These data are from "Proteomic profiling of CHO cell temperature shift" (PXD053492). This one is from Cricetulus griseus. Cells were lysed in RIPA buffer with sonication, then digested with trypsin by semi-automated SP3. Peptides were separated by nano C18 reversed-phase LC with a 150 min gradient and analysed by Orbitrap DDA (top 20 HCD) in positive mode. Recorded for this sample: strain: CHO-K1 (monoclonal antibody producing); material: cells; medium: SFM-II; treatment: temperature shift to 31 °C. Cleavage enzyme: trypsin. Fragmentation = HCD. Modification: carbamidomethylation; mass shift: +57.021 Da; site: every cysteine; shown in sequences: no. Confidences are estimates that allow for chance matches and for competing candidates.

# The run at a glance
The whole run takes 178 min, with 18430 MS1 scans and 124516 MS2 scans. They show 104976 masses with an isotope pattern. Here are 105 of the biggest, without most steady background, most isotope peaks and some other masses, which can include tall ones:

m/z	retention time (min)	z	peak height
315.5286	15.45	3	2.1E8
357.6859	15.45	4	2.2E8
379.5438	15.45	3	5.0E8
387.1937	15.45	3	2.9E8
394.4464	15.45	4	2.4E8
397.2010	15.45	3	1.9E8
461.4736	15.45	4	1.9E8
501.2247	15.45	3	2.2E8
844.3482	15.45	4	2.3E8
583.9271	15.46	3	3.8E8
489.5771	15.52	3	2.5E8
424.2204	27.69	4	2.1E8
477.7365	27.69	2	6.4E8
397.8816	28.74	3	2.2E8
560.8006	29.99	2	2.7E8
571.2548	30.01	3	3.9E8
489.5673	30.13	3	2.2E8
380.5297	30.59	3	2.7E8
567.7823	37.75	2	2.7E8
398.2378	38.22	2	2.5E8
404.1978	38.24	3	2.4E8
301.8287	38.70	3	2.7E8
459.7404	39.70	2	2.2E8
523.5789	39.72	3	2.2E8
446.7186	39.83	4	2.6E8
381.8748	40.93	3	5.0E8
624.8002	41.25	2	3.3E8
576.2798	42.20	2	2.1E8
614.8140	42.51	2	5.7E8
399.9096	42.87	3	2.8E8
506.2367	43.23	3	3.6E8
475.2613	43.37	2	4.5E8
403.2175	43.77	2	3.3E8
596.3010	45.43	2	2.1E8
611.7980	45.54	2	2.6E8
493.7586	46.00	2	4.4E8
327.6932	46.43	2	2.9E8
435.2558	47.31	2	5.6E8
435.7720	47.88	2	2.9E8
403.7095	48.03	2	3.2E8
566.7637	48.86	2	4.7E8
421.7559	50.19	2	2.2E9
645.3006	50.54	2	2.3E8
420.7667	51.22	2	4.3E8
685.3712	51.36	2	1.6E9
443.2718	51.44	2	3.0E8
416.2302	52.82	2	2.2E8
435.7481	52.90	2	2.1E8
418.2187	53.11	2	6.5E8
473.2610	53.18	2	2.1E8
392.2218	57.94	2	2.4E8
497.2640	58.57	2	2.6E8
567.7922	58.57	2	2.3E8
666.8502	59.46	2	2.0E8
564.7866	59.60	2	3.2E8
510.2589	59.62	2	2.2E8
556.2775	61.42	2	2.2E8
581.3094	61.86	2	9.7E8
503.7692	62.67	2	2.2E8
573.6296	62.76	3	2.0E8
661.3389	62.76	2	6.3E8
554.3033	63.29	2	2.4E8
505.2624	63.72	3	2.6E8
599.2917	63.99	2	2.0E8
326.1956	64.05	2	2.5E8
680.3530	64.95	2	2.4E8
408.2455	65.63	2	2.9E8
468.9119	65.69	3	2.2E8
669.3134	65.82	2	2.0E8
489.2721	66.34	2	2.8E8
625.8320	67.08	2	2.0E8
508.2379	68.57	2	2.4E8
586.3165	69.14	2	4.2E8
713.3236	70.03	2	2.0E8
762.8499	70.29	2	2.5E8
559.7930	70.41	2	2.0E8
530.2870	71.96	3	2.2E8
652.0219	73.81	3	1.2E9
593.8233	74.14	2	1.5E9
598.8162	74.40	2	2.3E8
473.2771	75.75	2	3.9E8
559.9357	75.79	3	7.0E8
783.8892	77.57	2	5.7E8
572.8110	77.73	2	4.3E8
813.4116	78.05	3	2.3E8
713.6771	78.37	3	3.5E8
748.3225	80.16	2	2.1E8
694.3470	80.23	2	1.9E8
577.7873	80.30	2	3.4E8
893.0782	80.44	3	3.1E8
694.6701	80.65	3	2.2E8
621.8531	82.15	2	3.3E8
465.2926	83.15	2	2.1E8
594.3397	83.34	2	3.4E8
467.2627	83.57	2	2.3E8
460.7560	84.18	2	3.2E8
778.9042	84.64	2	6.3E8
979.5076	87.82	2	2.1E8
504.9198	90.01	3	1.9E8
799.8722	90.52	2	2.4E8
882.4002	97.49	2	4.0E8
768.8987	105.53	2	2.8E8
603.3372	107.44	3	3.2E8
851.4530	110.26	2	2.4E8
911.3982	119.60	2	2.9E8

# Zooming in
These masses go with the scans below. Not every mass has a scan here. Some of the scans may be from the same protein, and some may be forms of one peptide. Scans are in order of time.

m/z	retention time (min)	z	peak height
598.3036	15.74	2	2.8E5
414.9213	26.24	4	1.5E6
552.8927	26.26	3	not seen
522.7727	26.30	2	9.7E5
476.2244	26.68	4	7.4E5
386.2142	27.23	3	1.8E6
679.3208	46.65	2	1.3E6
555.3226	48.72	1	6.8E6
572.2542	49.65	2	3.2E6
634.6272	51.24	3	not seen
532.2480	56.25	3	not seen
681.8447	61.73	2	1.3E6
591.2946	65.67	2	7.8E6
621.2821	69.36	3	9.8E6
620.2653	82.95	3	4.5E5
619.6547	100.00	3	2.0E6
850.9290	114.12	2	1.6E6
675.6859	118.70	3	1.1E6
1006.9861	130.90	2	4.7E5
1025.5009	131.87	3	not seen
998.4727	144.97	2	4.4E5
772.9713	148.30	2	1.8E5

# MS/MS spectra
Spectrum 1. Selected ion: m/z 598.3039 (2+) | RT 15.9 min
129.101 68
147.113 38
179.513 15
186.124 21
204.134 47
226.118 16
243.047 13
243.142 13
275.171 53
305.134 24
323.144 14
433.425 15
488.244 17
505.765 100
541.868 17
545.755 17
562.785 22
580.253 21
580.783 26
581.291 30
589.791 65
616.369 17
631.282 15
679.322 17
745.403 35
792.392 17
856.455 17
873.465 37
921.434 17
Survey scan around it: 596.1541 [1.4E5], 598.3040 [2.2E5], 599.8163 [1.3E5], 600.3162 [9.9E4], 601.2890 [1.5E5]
Hits:
- ANHQEVLEAGK (confidence 0.99)
Peak assignments: y1 at 147.113, y2 at 204.134, y3 at 275.171, y6 at 616.369, y7 at 745.403, y8 at 873.465, y9(2+) at 505.765, y10(2+) at 562.785, b3 at 323.144, b5 at 580.253, b6 at 679.322, b7 at 792.392, b8 at 921.434, y1-H2O at 129.101, y2-H2O at 186.124, y8-NH3 at 856.455, b3-H2O at 305.134, prec-NH3(2+) at 589.791

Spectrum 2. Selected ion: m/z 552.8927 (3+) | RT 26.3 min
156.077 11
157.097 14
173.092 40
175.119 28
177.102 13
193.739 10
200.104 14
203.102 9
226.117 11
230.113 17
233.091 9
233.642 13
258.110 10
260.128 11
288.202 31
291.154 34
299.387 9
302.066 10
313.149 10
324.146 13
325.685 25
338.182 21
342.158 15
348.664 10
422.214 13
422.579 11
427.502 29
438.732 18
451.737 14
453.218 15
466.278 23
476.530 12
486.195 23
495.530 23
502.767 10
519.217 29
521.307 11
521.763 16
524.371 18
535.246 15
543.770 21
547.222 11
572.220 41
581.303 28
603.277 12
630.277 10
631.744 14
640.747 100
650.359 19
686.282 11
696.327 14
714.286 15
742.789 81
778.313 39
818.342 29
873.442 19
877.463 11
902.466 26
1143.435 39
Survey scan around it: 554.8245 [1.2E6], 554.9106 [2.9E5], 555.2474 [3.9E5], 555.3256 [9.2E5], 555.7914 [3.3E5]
Hits:
- TAGFHGDCDDDKYR (confidence 0.99)
Peak assignments: y1 at 175.119, y2 at 338.182, y3 at 466.278, y3(2+) at 233.642, y4 at 581.303, y4(2+) at 291.154, y5 at 696.327, y5(2+) at 348.664, y7(2+) at 486.195, y9 at 1143.435, y9(2+) at 572.220, y10(2+) at 640.747, y11(2+) at 714.286, y12(2+) at 742.789, y12(3+) at 495.530, y13(2+) at 778.313, b2 at 173.092, b3 at 230.113, b7 at 686.282, y10-H2O(2+) at 631.744, prec-NH3(3+) at 547.222, int GFH at 342.158

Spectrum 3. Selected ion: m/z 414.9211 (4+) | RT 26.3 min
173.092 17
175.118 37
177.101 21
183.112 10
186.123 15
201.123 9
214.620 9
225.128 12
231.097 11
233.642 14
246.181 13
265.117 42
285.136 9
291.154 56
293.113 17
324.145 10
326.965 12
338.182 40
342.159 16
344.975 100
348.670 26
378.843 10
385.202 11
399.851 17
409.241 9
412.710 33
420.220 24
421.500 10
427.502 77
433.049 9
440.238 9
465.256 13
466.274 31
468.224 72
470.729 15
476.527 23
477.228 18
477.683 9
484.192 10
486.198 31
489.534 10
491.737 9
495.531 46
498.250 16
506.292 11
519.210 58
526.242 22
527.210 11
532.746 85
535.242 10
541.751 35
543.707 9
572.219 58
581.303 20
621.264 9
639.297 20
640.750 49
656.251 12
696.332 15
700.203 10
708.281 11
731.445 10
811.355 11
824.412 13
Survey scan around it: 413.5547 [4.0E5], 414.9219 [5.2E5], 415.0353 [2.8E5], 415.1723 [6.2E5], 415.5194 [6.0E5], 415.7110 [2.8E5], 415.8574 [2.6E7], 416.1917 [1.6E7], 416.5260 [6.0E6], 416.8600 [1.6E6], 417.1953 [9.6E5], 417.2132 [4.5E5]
Same neutral mass as scan 2, in a different charge state and at about the same time. The peaks in common include that scan's y4, y4(2+), y5, y5(2+), y7(2+), y9(2+), y10(2+) and y12(3+).
Hits:
- TAGFHGDCDDDKYR (confidence 0.99)
Peak assignments: y1 at 175.118, y2 at 338.182, y3 at 466.274, y3(2+) at 233.642, y4 at 581.303, y4(2+) at 291.154, y5 at 696.332, y5(2+) at 348.670, y6 at 811.355, y7(2+) at 486.198, y8(2+) at 543.707, y9(2+) at 572.219, y10(2+) at 640.750, y10(3+) at 427.502, y11(3+) at 476.527, y12(3+) at 495.531, y13(3+) at 519.210, b2 at 173.092, y3-NH3(2+) at 225.128, y7-NH3(2+) at 477.683

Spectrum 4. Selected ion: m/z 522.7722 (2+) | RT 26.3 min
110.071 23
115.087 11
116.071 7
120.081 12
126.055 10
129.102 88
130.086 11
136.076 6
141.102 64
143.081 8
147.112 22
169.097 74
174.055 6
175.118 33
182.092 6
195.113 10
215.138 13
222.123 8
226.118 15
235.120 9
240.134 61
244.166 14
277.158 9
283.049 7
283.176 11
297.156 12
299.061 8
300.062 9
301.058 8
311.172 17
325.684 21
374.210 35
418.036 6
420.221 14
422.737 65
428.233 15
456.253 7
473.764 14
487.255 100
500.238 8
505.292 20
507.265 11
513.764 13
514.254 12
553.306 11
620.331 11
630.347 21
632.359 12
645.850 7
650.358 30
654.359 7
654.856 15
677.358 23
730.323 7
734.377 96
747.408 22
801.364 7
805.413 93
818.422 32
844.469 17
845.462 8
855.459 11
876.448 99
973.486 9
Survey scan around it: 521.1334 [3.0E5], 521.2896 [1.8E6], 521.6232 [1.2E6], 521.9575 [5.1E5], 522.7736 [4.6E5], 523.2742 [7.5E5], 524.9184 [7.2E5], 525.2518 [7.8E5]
Hits:
- APAAGGSLSGTR (confidence 0.99)
Peak assignments: y1 at 175.118, y4 at 420.221, y6 at 620.331, y7 at 677.358, y8 at 734.377, y9 at 805.413, y10 at 876.448, y11(2+) at 487.255, b2 at 169.097, b3 at 240.134, b4 at 311.172, b3-H2O at 222.123, a2 at 141.102, a4 at 283.176, prec-H2O(2+) at 513.764, int AA-CO at 115.087, int AA at 143.081, int PAAG at 297.156

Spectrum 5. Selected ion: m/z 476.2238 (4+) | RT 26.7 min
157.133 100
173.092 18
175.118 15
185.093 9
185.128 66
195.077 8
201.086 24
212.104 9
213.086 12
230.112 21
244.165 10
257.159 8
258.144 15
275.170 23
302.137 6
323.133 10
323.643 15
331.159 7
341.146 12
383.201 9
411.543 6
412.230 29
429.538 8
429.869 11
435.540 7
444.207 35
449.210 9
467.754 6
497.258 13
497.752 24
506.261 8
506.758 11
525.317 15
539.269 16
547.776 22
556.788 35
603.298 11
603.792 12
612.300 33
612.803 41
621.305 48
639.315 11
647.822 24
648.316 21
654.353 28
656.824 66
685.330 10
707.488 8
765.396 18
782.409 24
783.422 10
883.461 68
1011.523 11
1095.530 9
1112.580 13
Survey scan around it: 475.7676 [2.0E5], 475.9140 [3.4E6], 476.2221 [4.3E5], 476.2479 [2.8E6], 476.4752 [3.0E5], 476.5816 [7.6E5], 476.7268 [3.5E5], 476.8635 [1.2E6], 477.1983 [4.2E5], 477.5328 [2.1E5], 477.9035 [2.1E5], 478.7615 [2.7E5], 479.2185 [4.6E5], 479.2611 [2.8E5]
Hits: unassigned
Several fragments fit a peptide of similar m/z: LAETQTQELHQK, 3+, precursor 475.91. Ions: b2 at 185.128, y2 at 275.170, y3 at 412.230, y4 at 525.317, y5 at 654.353, y7 at 883.461, y8 at 1011.523

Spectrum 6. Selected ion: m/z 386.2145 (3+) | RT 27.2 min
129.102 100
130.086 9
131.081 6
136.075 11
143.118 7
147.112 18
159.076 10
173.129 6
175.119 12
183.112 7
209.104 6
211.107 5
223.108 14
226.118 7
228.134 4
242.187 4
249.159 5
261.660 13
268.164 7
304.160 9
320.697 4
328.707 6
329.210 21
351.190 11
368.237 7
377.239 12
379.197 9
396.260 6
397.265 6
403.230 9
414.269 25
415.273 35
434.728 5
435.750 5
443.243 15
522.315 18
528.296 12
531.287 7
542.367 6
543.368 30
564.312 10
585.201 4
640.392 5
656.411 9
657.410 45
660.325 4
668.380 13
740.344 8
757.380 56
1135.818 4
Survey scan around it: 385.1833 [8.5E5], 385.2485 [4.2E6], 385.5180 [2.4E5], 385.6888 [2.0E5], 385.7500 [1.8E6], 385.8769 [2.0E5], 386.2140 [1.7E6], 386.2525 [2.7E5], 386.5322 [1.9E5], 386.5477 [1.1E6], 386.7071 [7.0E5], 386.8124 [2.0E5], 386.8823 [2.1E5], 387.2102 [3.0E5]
Hits:
- TGLKPEQVER (confidence 0.99)
Peak assignments: y1 at 175.119, y2 at 304.160, y3 at 403.230, y4 at 531.287, y5 at 660.325, y6 at 757.380, y6(2+) at 379.197, y7(2+) at 443.243, y9(2+) at 528.296, b2 at 159.076, b5(2+) at 249.159, y7-NH3(2+) at 434.728, a2 at 131.081, int GLKP at 396.260

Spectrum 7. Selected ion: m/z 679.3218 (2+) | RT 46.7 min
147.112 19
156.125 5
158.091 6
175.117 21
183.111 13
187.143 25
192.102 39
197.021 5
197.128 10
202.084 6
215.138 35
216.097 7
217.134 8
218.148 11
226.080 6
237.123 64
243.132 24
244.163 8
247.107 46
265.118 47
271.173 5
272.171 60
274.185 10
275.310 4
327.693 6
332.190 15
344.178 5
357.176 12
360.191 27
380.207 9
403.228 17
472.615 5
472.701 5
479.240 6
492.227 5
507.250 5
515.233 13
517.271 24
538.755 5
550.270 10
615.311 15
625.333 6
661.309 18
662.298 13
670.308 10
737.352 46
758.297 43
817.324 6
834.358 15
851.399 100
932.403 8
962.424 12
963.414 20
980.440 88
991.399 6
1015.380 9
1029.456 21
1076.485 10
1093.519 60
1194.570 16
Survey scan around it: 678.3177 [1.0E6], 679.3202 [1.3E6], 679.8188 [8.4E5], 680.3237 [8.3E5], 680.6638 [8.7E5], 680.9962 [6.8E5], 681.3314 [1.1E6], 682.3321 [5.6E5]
Hits:
- YTLENGYNANAK (confidence 0.99)
Peak assignments: y1 at 147.112, y2 at 218.148, y3 at 332.190, y4 at 403.228, y5 at 517.271, y7 at 737.352, y8 at 851.399, y9 at 980.440, y10 at 1093.519, y11 at 1194.570, b2 at 265.118, b4 at 507.250, y8-NH3 at 834.358, y9-H2O at 962.424, y9-NH3 at 963.414, y10-NH3 at 1076.485, y10-NH3(2+) at 538.755, b2-H2O at 247.107, b3-H2O at 360.191, a2 at 237.123, prec-H2O(2+) at 670.308, int TL-CO at 187.143, int TL-H2O at 197.128, int TL at 215.138, int LE at 243.132, int TLE at 344.178, int LEN at 357.176

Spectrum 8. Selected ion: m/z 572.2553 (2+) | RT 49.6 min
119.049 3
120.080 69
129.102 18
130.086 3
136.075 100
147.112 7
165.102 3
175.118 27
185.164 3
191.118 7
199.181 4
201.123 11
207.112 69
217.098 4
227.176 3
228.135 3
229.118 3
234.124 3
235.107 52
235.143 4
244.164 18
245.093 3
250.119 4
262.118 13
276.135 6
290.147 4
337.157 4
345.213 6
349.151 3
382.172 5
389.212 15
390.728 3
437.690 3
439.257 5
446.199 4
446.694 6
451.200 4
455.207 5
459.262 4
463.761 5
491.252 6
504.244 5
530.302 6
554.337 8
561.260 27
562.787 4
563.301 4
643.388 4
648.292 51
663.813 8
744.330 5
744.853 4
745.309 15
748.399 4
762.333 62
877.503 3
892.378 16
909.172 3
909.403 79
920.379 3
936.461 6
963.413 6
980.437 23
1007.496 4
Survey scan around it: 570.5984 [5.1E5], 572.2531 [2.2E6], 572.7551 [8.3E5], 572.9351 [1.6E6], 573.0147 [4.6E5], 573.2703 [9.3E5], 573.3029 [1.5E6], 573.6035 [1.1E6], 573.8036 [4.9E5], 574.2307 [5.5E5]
Hits:
- YAFNSGDVDR (confidence 0.99)
Peak assignments: y1 at 175.118, y2 at 290.147, y3 at 389.212, y4 at 504.244, y5 at 561.260, y6 at 648.292, y7 at 762.333, y8 at 909.403, y8(2+) at 455.207, y9 at 980.437, b2 at 235.107, b3 at 382.172, y7-H2O at 744.330, y7-NH3 at 745.309, y8-NH3 at 892.378, y8-H2O(2+) at 446.199, y8-NH3(2+) at 446.694, y9-NH3 at 963.413, b2-H2O at 217.098, a2 at 207.112, int FN-CO at 234.124, int FN at 262.118, int FNS at 349.151, Imm-F at 120.080, Imm-Y at 136.075

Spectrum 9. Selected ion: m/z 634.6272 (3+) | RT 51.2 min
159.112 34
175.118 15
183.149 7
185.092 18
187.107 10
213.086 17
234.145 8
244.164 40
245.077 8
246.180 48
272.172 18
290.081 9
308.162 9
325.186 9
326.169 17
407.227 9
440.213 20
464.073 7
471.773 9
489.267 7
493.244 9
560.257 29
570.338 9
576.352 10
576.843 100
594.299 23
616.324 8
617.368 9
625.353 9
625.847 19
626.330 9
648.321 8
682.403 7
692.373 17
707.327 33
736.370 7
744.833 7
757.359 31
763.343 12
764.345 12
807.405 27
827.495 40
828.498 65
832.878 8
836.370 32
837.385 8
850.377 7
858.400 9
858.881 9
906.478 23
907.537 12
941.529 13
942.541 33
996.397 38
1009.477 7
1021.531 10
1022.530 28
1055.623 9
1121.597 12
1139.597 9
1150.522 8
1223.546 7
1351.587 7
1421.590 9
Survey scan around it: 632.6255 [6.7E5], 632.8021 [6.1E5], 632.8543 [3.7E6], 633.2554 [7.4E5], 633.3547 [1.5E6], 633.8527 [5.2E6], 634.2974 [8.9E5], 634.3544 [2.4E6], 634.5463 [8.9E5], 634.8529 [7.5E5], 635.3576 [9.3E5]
Hits:
- SVINHQGAVCEFCQPR (confidence 0.99)
Peak assignments: y1 at 175.118, y2 at 272.172, y4 at 560.257, y5 at 707.327, y6 at 836.370, y7 at 996.397, y11 at 1351.587, y12(2+) at 744.833, y14(2+) at 858.400, b2 at 187.107, b7 at 736.370, b8 at 807.405, b9 at 906.478, a2 at 159.112
Another precursor seems to contribute: DPLNPIKQDVK, 2+, precursor 633.85. Ions: b2 at 213.086, y2 at 246.180, b3 at 326.169, b4 at 440.213, y4 at 489.267, y7 at 827.495, b9 at 1021.531

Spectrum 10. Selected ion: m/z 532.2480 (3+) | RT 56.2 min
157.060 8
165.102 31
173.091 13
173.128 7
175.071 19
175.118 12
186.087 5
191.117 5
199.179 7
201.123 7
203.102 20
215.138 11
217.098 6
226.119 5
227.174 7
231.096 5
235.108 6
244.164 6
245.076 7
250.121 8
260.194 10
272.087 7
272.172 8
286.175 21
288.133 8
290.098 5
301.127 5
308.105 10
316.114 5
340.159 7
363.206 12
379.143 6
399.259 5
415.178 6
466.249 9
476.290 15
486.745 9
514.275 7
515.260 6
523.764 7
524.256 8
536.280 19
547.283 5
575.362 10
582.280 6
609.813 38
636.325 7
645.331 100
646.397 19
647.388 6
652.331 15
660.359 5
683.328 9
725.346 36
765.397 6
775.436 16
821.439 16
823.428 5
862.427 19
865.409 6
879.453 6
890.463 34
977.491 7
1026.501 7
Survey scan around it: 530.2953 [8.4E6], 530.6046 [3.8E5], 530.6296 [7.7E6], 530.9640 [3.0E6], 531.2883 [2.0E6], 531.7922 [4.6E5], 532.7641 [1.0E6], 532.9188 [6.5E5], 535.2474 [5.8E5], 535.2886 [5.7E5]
Hits:
- TETTHYPENFDLK (confidence 0.90)
Peak assignments: y2 at 260.194, y5 at 636.325, y7 at 862.427, b2 at 231.096, b4-H2O at 415.178, a2 at 203.102

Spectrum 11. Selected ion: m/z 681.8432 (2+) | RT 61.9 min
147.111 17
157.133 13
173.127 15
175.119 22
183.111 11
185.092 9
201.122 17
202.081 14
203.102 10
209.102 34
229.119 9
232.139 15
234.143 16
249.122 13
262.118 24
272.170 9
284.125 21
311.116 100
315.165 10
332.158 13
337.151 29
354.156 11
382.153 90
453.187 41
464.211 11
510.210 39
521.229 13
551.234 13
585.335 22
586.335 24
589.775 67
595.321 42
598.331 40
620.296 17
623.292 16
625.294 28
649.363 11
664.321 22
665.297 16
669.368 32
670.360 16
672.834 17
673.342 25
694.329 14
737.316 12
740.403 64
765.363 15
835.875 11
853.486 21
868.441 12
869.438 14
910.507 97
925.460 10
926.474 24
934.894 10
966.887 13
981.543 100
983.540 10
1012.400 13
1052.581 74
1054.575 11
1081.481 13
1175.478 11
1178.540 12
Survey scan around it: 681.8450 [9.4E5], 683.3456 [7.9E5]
Hits:
- [+42.0106]-MHAAGLAAPAGTPR (confidence 0.90)
Peak assignments: y1 at 175.119, y2 at 272.170, y6 at 598.331, y7 at 669.368, y8 at 740.403, y9 at 853.486, y10 at 910.507, y11 at 981.543, y12 at 1052.581, y13(2+) at 595.321, b2 at 311.116, b3 at 382.153, b4 at 453.187, b5 at 510.210, b6 at 623.292, b7 at 694.329, b8 at 765.363, a3 at 354.156, prec-H2O(2+) at 672.834, prec-NH3(2+) at 673.342, int HA at 209.102

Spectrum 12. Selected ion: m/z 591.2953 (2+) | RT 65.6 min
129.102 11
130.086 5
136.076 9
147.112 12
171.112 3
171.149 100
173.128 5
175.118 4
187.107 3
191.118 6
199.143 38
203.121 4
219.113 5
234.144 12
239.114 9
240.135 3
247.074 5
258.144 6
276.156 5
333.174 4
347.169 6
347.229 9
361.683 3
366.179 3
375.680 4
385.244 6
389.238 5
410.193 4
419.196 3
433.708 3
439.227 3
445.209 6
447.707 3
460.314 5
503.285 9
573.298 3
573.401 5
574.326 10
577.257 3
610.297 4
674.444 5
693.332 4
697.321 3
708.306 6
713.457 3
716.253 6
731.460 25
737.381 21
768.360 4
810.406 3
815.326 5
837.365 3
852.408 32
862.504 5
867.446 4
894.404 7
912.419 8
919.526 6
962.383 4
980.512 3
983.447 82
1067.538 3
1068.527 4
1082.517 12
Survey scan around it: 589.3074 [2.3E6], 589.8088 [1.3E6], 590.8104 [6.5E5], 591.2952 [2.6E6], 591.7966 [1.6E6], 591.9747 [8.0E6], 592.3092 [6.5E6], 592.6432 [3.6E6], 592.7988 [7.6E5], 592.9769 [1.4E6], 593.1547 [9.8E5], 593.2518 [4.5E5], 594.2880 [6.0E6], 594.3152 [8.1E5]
Hits:
- VVMDYANLEK (confidence 0.99)
Peak assignments: y1 at 147.112, y2 at 276.156, y3 at 389.238, y4 at 503.285, y6 at 737.381, y7 at 852.408, y8 at 983.447, y9 at 1082.517, b2 at 199.143, b4 at 445.209, y1-H2O at 129.102, y1-NH3 at 130.086, y2-H2O at 258.144, a2 at 171.149, int MD at 247.074, Imm-Y at 136.076

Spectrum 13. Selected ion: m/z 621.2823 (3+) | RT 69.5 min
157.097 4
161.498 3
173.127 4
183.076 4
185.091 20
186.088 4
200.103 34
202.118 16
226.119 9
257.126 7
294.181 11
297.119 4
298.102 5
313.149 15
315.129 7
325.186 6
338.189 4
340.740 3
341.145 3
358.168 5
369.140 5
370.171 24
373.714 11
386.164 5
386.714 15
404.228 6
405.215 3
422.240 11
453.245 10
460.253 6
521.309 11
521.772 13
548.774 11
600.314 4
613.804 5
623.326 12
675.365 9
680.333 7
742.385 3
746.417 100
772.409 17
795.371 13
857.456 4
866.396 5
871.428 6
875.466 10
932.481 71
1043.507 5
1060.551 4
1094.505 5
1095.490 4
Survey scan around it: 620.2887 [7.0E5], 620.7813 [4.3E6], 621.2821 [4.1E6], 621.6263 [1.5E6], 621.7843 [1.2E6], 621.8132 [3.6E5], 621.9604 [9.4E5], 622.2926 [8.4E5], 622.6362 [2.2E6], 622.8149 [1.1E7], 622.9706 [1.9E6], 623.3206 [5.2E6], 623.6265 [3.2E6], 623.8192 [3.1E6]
Hits: not identified

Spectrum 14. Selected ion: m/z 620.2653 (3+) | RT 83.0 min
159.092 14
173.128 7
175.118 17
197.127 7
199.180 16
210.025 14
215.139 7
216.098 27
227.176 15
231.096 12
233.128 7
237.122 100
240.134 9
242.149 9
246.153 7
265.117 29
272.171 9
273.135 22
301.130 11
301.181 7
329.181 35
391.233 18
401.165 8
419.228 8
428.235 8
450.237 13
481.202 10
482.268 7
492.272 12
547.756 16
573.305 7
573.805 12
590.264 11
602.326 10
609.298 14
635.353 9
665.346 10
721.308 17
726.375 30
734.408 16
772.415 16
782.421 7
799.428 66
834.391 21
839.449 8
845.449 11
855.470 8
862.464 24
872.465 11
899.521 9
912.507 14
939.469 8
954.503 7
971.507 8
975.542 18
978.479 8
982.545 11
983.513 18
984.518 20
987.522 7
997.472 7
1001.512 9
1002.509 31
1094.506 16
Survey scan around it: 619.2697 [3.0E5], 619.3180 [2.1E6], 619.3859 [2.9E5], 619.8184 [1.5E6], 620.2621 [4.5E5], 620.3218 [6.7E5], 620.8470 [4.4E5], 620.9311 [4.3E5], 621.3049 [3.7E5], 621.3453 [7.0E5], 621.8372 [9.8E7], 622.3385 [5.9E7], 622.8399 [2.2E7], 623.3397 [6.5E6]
Hits:
- NWYADDPYLMYHDR (confidence 0.99)
Peak assignments: y1 at 175.118, y4 at 590.264, y5 at 721.308, y6 at 834.391, y8 at 1094.506, y8(2+) at 547.756, b2 at 301.130, a2 at 273.135, Imm-W at 159.092

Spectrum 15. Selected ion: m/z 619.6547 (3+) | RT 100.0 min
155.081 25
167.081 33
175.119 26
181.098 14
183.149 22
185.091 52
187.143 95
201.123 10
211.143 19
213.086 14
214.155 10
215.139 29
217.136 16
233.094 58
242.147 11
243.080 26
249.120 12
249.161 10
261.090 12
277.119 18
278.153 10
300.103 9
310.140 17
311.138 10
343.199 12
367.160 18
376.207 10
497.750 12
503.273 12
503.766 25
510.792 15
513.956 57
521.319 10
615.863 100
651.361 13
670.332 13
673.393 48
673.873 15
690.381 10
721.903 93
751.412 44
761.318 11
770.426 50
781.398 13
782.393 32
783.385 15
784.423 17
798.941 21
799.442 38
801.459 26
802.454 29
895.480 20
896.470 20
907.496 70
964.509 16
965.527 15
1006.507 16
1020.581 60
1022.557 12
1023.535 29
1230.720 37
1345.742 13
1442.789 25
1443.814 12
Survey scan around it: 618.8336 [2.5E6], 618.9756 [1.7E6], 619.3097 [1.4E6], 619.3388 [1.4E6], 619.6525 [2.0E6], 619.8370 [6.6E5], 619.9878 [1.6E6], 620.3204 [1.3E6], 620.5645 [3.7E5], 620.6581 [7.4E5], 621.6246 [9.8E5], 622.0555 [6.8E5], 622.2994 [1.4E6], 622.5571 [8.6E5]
Hits:
- EMGPPDPILGVTEAFKR (confidence 0.99)
Peak assignments: y1 at 175.119, y4 at 521.319, y6 at 751.412, y6(2+) at 376.207, y8 at 907.496, y9 at 1020.581, y9(2+) at 510.792, y11 at 1230.720, y11(2+) at 615.863, y12 at 1345.742, y13 at 1442.789, y13(2+) at 721.903, y14(2+) at 770.426, y14(3+) at 513.956, y15(2+) at 798.941, b2 at 261.090, b2-H2O at 243.080, b3-H2O at 300.103, a2 at 233.094, int GP at 155.081, int PI-CO at 183.149, int PD-CO at 185.091, int VT at 201.123, int PI at 211.143, int PD at 213.086, int PPD at 310.140, int GPPD at 367.160, y15(2+)+i at 799.442

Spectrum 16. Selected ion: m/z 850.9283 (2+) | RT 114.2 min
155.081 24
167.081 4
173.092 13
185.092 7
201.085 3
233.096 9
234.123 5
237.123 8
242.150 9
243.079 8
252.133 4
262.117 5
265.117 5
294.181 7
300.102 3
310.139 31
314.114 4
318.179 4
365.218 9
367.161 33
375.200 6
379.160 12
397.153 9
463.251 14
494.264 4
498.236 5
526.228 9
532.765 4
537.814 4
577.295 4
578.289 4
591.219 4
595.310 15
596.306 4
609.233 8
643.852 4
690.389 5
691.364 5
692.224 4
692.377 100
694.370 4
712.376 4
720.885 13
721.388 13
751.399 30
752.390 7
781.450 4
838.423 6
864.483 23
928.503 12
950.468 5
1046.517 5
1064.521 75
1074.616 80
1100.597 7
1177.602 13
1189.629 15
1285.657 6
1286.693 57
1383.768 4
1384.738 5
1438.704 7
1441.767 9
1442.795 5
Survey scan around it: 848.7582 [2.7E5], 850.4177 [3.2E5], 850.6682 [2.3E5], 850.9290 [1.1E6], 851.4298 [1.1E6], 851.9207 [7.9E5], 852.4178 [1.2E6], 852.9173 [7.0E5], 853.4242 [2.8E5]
Against scan 15, the neutral mass is about 156.10 Da lighter. Shifted by that mass: that scan's y4 to 365.218 (y3 here), y6 to 595.310 (y5 here), y8 to 751.399 (y7 here), y9 to 864.483 (y8 here), y11 to 1074.616 (y10 here).
Hits:
- EMGPPDPILGVTEAFK (confidence 0.99)
Peak assignments: y2 at 294.181, y3 at 365.218, y4 at 494.264, y5 at 595.310, y6 at 694.370, y7 at 751.399, y8 at 864.483, y10 at 1074.616, y10(2+) at 537.814, y11 at 1189.629, y12 at 1286.693, y12(2+) at 643.852, y13 at 1383.768, y13(2+) at 692.377, y14(2+) at 720.885, b9 at 950.468, y5-H2O at 577.295, y5-NH3 at 578.289, y14-NH3(2+) at 712.376, b2-H2O at 243.079, b3-H2O at 300.102, b4-H2O at 397.153, b6-H2O at 609.233, a2 at 233.096, int GP at 155.081, int EA-CO at 173.092, int EA at 201.085, int GPP at 252.133, int PPD at 310.139, int GPPD at 367.161, y14(2+)+i at 721.388

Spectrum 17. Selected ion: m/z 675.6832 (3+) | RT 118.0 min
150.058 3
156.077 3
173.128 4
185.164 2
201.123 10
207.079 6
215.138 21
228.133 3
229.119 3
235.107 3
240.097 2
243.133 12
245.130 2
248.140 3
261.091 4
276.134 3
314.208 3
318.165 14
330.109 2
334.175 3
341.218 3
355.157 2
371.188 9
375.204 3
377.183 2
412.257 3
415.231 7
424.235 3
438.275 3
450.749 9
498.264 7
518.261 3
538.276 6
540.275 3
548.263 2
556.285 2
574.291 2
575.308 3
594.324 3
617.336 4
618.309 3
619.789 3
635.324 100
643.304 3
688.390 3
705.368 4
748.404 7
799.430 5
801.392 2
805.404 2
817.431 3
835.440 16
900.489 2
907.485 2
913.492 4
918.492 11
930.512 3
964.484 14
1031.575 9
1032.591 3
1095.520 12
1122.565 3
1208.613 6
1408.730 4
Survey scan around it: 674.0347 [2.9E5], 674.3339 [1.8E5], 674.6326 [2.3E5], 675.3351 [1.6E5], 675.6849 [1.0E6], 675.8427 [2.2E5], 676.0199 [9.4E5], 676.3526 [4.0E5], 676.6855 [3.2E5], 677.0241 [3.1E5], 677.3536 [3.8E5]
Hits:
- LEQFVSILMESIPPREH (confidence 0.99)
Peak assignments: y1 at 156.077, y4 at 538.276, y5 at 635.324, y5(2+) at 318.165, y6 at 748.404, y7 at 835.440, y8 at 964.484, y9 at 1095.520, y9(2+) at 548.263, y10 at 1208.613, y12 at 1408.730, b2 at 243.133, b3 at 371.188, b4 at 518.261, b5 at 617.336, b7 at 817.431, b8 at 930.512, y5-NH3 at 618.309, b7-H2O at 799.430, b8-NH3 at 913.492, a2 at 215.138, int SI-CO at 173.128, int SI at 201.123, int LM at 245.130, int QF-CO at 248.140, int ME at 261.091, int QF at 276.134, int SIL at 314.208, int FVS at 334.175, int QFV at 375.204

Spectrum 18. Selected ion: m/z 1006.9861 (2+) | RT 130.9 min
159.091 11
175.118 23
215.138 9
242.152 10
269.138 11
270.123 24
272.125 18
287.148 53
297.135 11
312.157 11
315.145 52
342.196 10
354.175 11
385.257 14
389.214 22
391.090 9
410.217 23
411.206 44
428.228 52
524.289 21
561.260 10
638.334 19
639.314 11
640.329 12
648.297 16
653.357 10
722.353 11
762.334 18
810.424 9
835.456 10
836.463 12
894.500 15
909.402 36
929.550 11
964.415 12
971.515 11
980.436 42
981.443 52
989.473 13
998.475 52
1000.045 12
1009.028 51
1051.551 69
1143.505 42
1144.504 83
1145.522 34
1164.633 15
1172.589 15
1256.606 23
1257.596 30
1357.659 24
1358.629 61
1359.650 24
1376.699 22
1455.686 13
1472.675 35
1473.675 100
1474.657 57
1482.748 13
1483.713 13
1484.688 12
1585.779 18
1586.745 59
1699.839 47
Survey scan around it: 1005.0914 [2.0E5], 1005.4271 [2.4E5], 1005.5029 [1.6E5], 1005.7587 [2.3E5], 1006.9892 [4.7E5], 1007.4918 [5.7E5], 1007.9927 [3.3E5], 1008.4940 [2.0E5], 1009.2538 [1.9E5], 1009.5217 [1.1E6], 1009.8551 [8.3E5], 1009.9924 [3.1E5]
Against scan 8, the neutral mass is about 869.46 Da heavier. Recurring here: that scan's y1, y3, y5, y6, y7, y8 and y9.
Hits:
- QWLIDTLYAFNSGDVDR (confidence 0.99)
Peak assignments: y1 at 175.118, y3 at 389.214, y5 at 561.260, y6 at 648.297, y7 at 762.334, y8 at 909.402, y9 at 980.436, y10 at 1143.505, y11 at 1256.606, y12 at 1357.659, y13 at 1472.675, b2 at 315.145, b3 at 428.228, b2-H2O at 297.135, b3-H2O at 410.217, b3-NH3 at 411.206, b4-NH3 at 524.289, b5-H2O at 638.334, b5-NH3 at 639.314, a2 at 287.148, prec-NH3(2+) at 998.475, int GDV at 272.125, Imm-W at 159.091, y9+i at 981.443

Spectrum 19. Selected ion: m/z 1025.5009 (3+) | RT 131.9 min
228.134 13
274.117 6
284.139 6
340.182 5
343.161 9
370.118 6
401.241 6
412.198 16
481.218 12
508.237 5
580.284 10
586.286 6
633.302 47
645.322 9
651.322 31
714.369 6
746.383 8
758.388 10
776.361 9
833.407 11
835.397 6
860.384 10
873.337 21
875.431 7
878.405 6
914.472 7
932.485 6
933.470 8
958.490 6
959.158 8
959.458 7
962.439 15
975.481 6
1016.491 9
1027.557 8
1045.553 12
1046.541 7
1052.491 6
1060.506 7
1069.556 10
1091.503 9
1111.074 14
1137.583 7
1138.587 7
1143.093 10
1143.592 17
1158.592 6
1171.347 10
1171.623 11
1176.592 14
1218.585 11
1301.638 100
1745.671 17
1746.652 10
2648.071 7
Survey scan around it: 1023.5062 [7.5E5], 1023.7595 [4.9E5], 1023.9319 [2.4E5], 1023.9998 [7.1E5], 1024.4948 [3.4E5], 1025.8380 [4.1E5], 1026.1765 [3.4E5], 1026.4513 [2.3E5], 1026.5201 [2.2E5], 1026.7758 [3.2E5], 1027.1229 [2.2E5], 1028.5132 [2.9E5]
Hits:
- TVISPGFTEIMPWQSVPLEESLPTCQK (confidence 0.90)
Peak assignments: y5 at 633.302, y6 at 746.383, y7 at 833.407, y9 at 1091.503, y11 at 1301.638, y11(2+) at 651.322, b4 at 401.241, b10 at 1045.553, b11 at 1176.592, b11-H2O at 1158.592, int PW at 284.139, int PWQ at 412.198, int PGFTEI at 645.322

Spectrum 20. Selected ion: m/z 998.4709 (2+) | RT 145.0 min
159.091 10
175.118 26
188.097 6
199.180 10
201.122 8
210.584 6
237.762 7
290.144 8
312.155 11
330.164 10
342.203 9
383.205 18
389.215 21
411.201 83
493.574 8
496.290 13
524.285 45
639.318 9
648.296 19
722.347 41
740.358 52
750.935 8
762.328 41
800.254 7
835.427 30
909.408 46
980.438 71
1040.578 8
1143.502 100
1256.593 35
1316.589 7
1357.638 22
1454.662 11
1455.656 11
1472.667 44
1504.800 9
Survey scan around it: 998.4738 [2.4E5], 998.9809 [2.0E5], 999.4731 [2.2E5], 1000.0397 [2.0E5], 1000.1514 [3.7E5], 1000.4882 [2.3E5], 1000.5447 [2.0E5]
Compared with scan 18, the neutral mass is about 17.03 Da lighter. Shared peaks include scan 18's y6, y7, y8, y9, y10, y11, y12 and y13. Shifted by that mass: scan 18's b3 to 411.201.
Hits:
- [-17.0265]-QWLIDTLYAFNSGDVDR (confidence 0.99)
Peak assignments: y1 at 175.118, y2 at 290.144, y3 at 389.215, y6 at 648.296, y7 at 762.328, y8 at 909.408, y9 at 980.438, y10 at 1143.502, y11 at 1256.593, y12 at 1357.638, y13 at 1472.667, b3 at 411.201, b4 at 524.285, b5 at 639.318, b6 at 740.358, y13-H2O at 1454.662, y13-NH3 at 1455.656, b6-H2O at 722.347, b7-H2O at 835.427, a3 at 383.205, a4 at 496.290, int IDT-H2O at 312.155, int IDT at 330.164, int LID at 342.203, Imm-W at 159.091

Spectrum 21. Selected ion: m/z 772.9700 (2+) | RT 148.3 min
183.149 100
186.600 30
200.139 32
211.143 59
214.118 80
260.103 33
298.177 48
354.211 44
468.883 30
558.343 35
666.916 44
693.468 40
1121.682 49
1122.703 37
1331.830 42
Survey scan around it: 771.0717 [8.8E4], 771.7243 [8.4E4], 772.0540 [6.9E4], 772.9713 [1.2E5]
Hits:
- VNPLSLVEIILHVV (confidence 0.90)
Peak assignments: y3 at 354.211, y6 at 693.468, y10 at 1121.682, y12 at 1331.830, b2 at 214.118, int PLS at 298.177

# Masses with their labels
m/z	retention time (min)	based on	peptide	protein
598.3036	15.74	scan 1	ANHQEVLEAGK	Pnp
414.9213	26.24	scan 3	TAGFHGDCDDDKYR	Zfpl1
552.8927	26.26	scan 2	TAGFHGDCDDDKYR	Zfpl1
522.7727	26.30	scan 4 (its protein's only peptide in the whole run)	APAAGGSLSGTR	TBC1 domain family, member 10a (A0A3L7INU7) (rests on one peptide)
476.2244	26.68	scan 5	unlabelled	-
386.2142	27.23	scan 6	TGLKPEQVER	Aspartate aminotransferase (A0A8C2MQQ8)
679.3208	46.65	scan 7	YTLENGYNANAK	Pold1
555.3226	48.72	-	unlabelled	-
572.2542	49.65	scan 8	YAFNSGDVDR	Psmd13
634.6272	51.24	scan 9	SVINHQGAVCEFCQPR	Pold1
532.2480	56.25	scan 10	TETTHYPENFDLK	Top3b
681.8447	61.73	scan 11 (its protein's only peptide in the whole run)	[+42.0106]-MHAAGLAAPAGTPR	Protein YIF1 (A0A9J7GJX3) (rests on one peptide)
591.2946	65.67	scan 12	VVMDYANLEK	Pnp
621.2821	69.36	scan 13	unlabelled	-
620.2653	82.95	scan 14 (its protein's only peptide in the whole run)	NWYADDPYLMYHDR	Pentatricopeptide repeat-containing protein 3, mitochondrial (G3HJK7) (rests on one peptide)
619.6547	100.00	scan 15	EMGPPDPILGVTEAFKR	Aspartate aminotransferase (A0A8C2MQQ8)
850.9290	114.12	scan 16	EMGPPDPILGVTEAFK	Aspartate aminotransferase (A0A8C2MQQ8)
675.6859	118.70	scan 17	LEQFVSILMESIPPREH	Pnp
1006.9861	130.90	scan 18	QWLIDTLYAFNSGDVDR	Psmd13
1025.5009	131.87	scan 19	TVISPGFTEIMPWQSVPLEESLPTCQK	Top3b
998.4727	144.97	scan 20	[-17.0265]-QWLIDTLYAFNSGDVDR	Psmd13
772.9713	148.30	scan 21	VNPLSLVEIILHVV	Psmd13

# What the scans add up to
- Scans 1, 12 and 17: 3 peptides of Purine nucleoside phosphorylase (Pnp, A0A061ILE8). These scans cover residues 302-322 and 328-344 of its 344 residues.
- Scans 6, 15 and 16: 3 peptides of Aspartate aminotransferase (A0A8C2MQQ8). These scans cover residues 37-53 and 384-393 of its 436 residues.
- Scans 7 and 9: 2 peptides of DNA polymerase (Pold1, A0A8C2LHP4). These scans cover residues 735-746 and 1013-1028 of its 1103 residues.
- Scans 8, 18, 20 and 21: 3 peptides of 26S proteasome non-ATPase regulatory subunit 13 (Psmd13, A0A098KXC9). These scans cover residues 71-84 and 231-247 of its 376 residues.
- Scans 10 and 19: 2 peptides of DNA topoisomerase (Top3b, G3HFY0). These scans cover residues 339-351 and 446-472 of its 862 residues.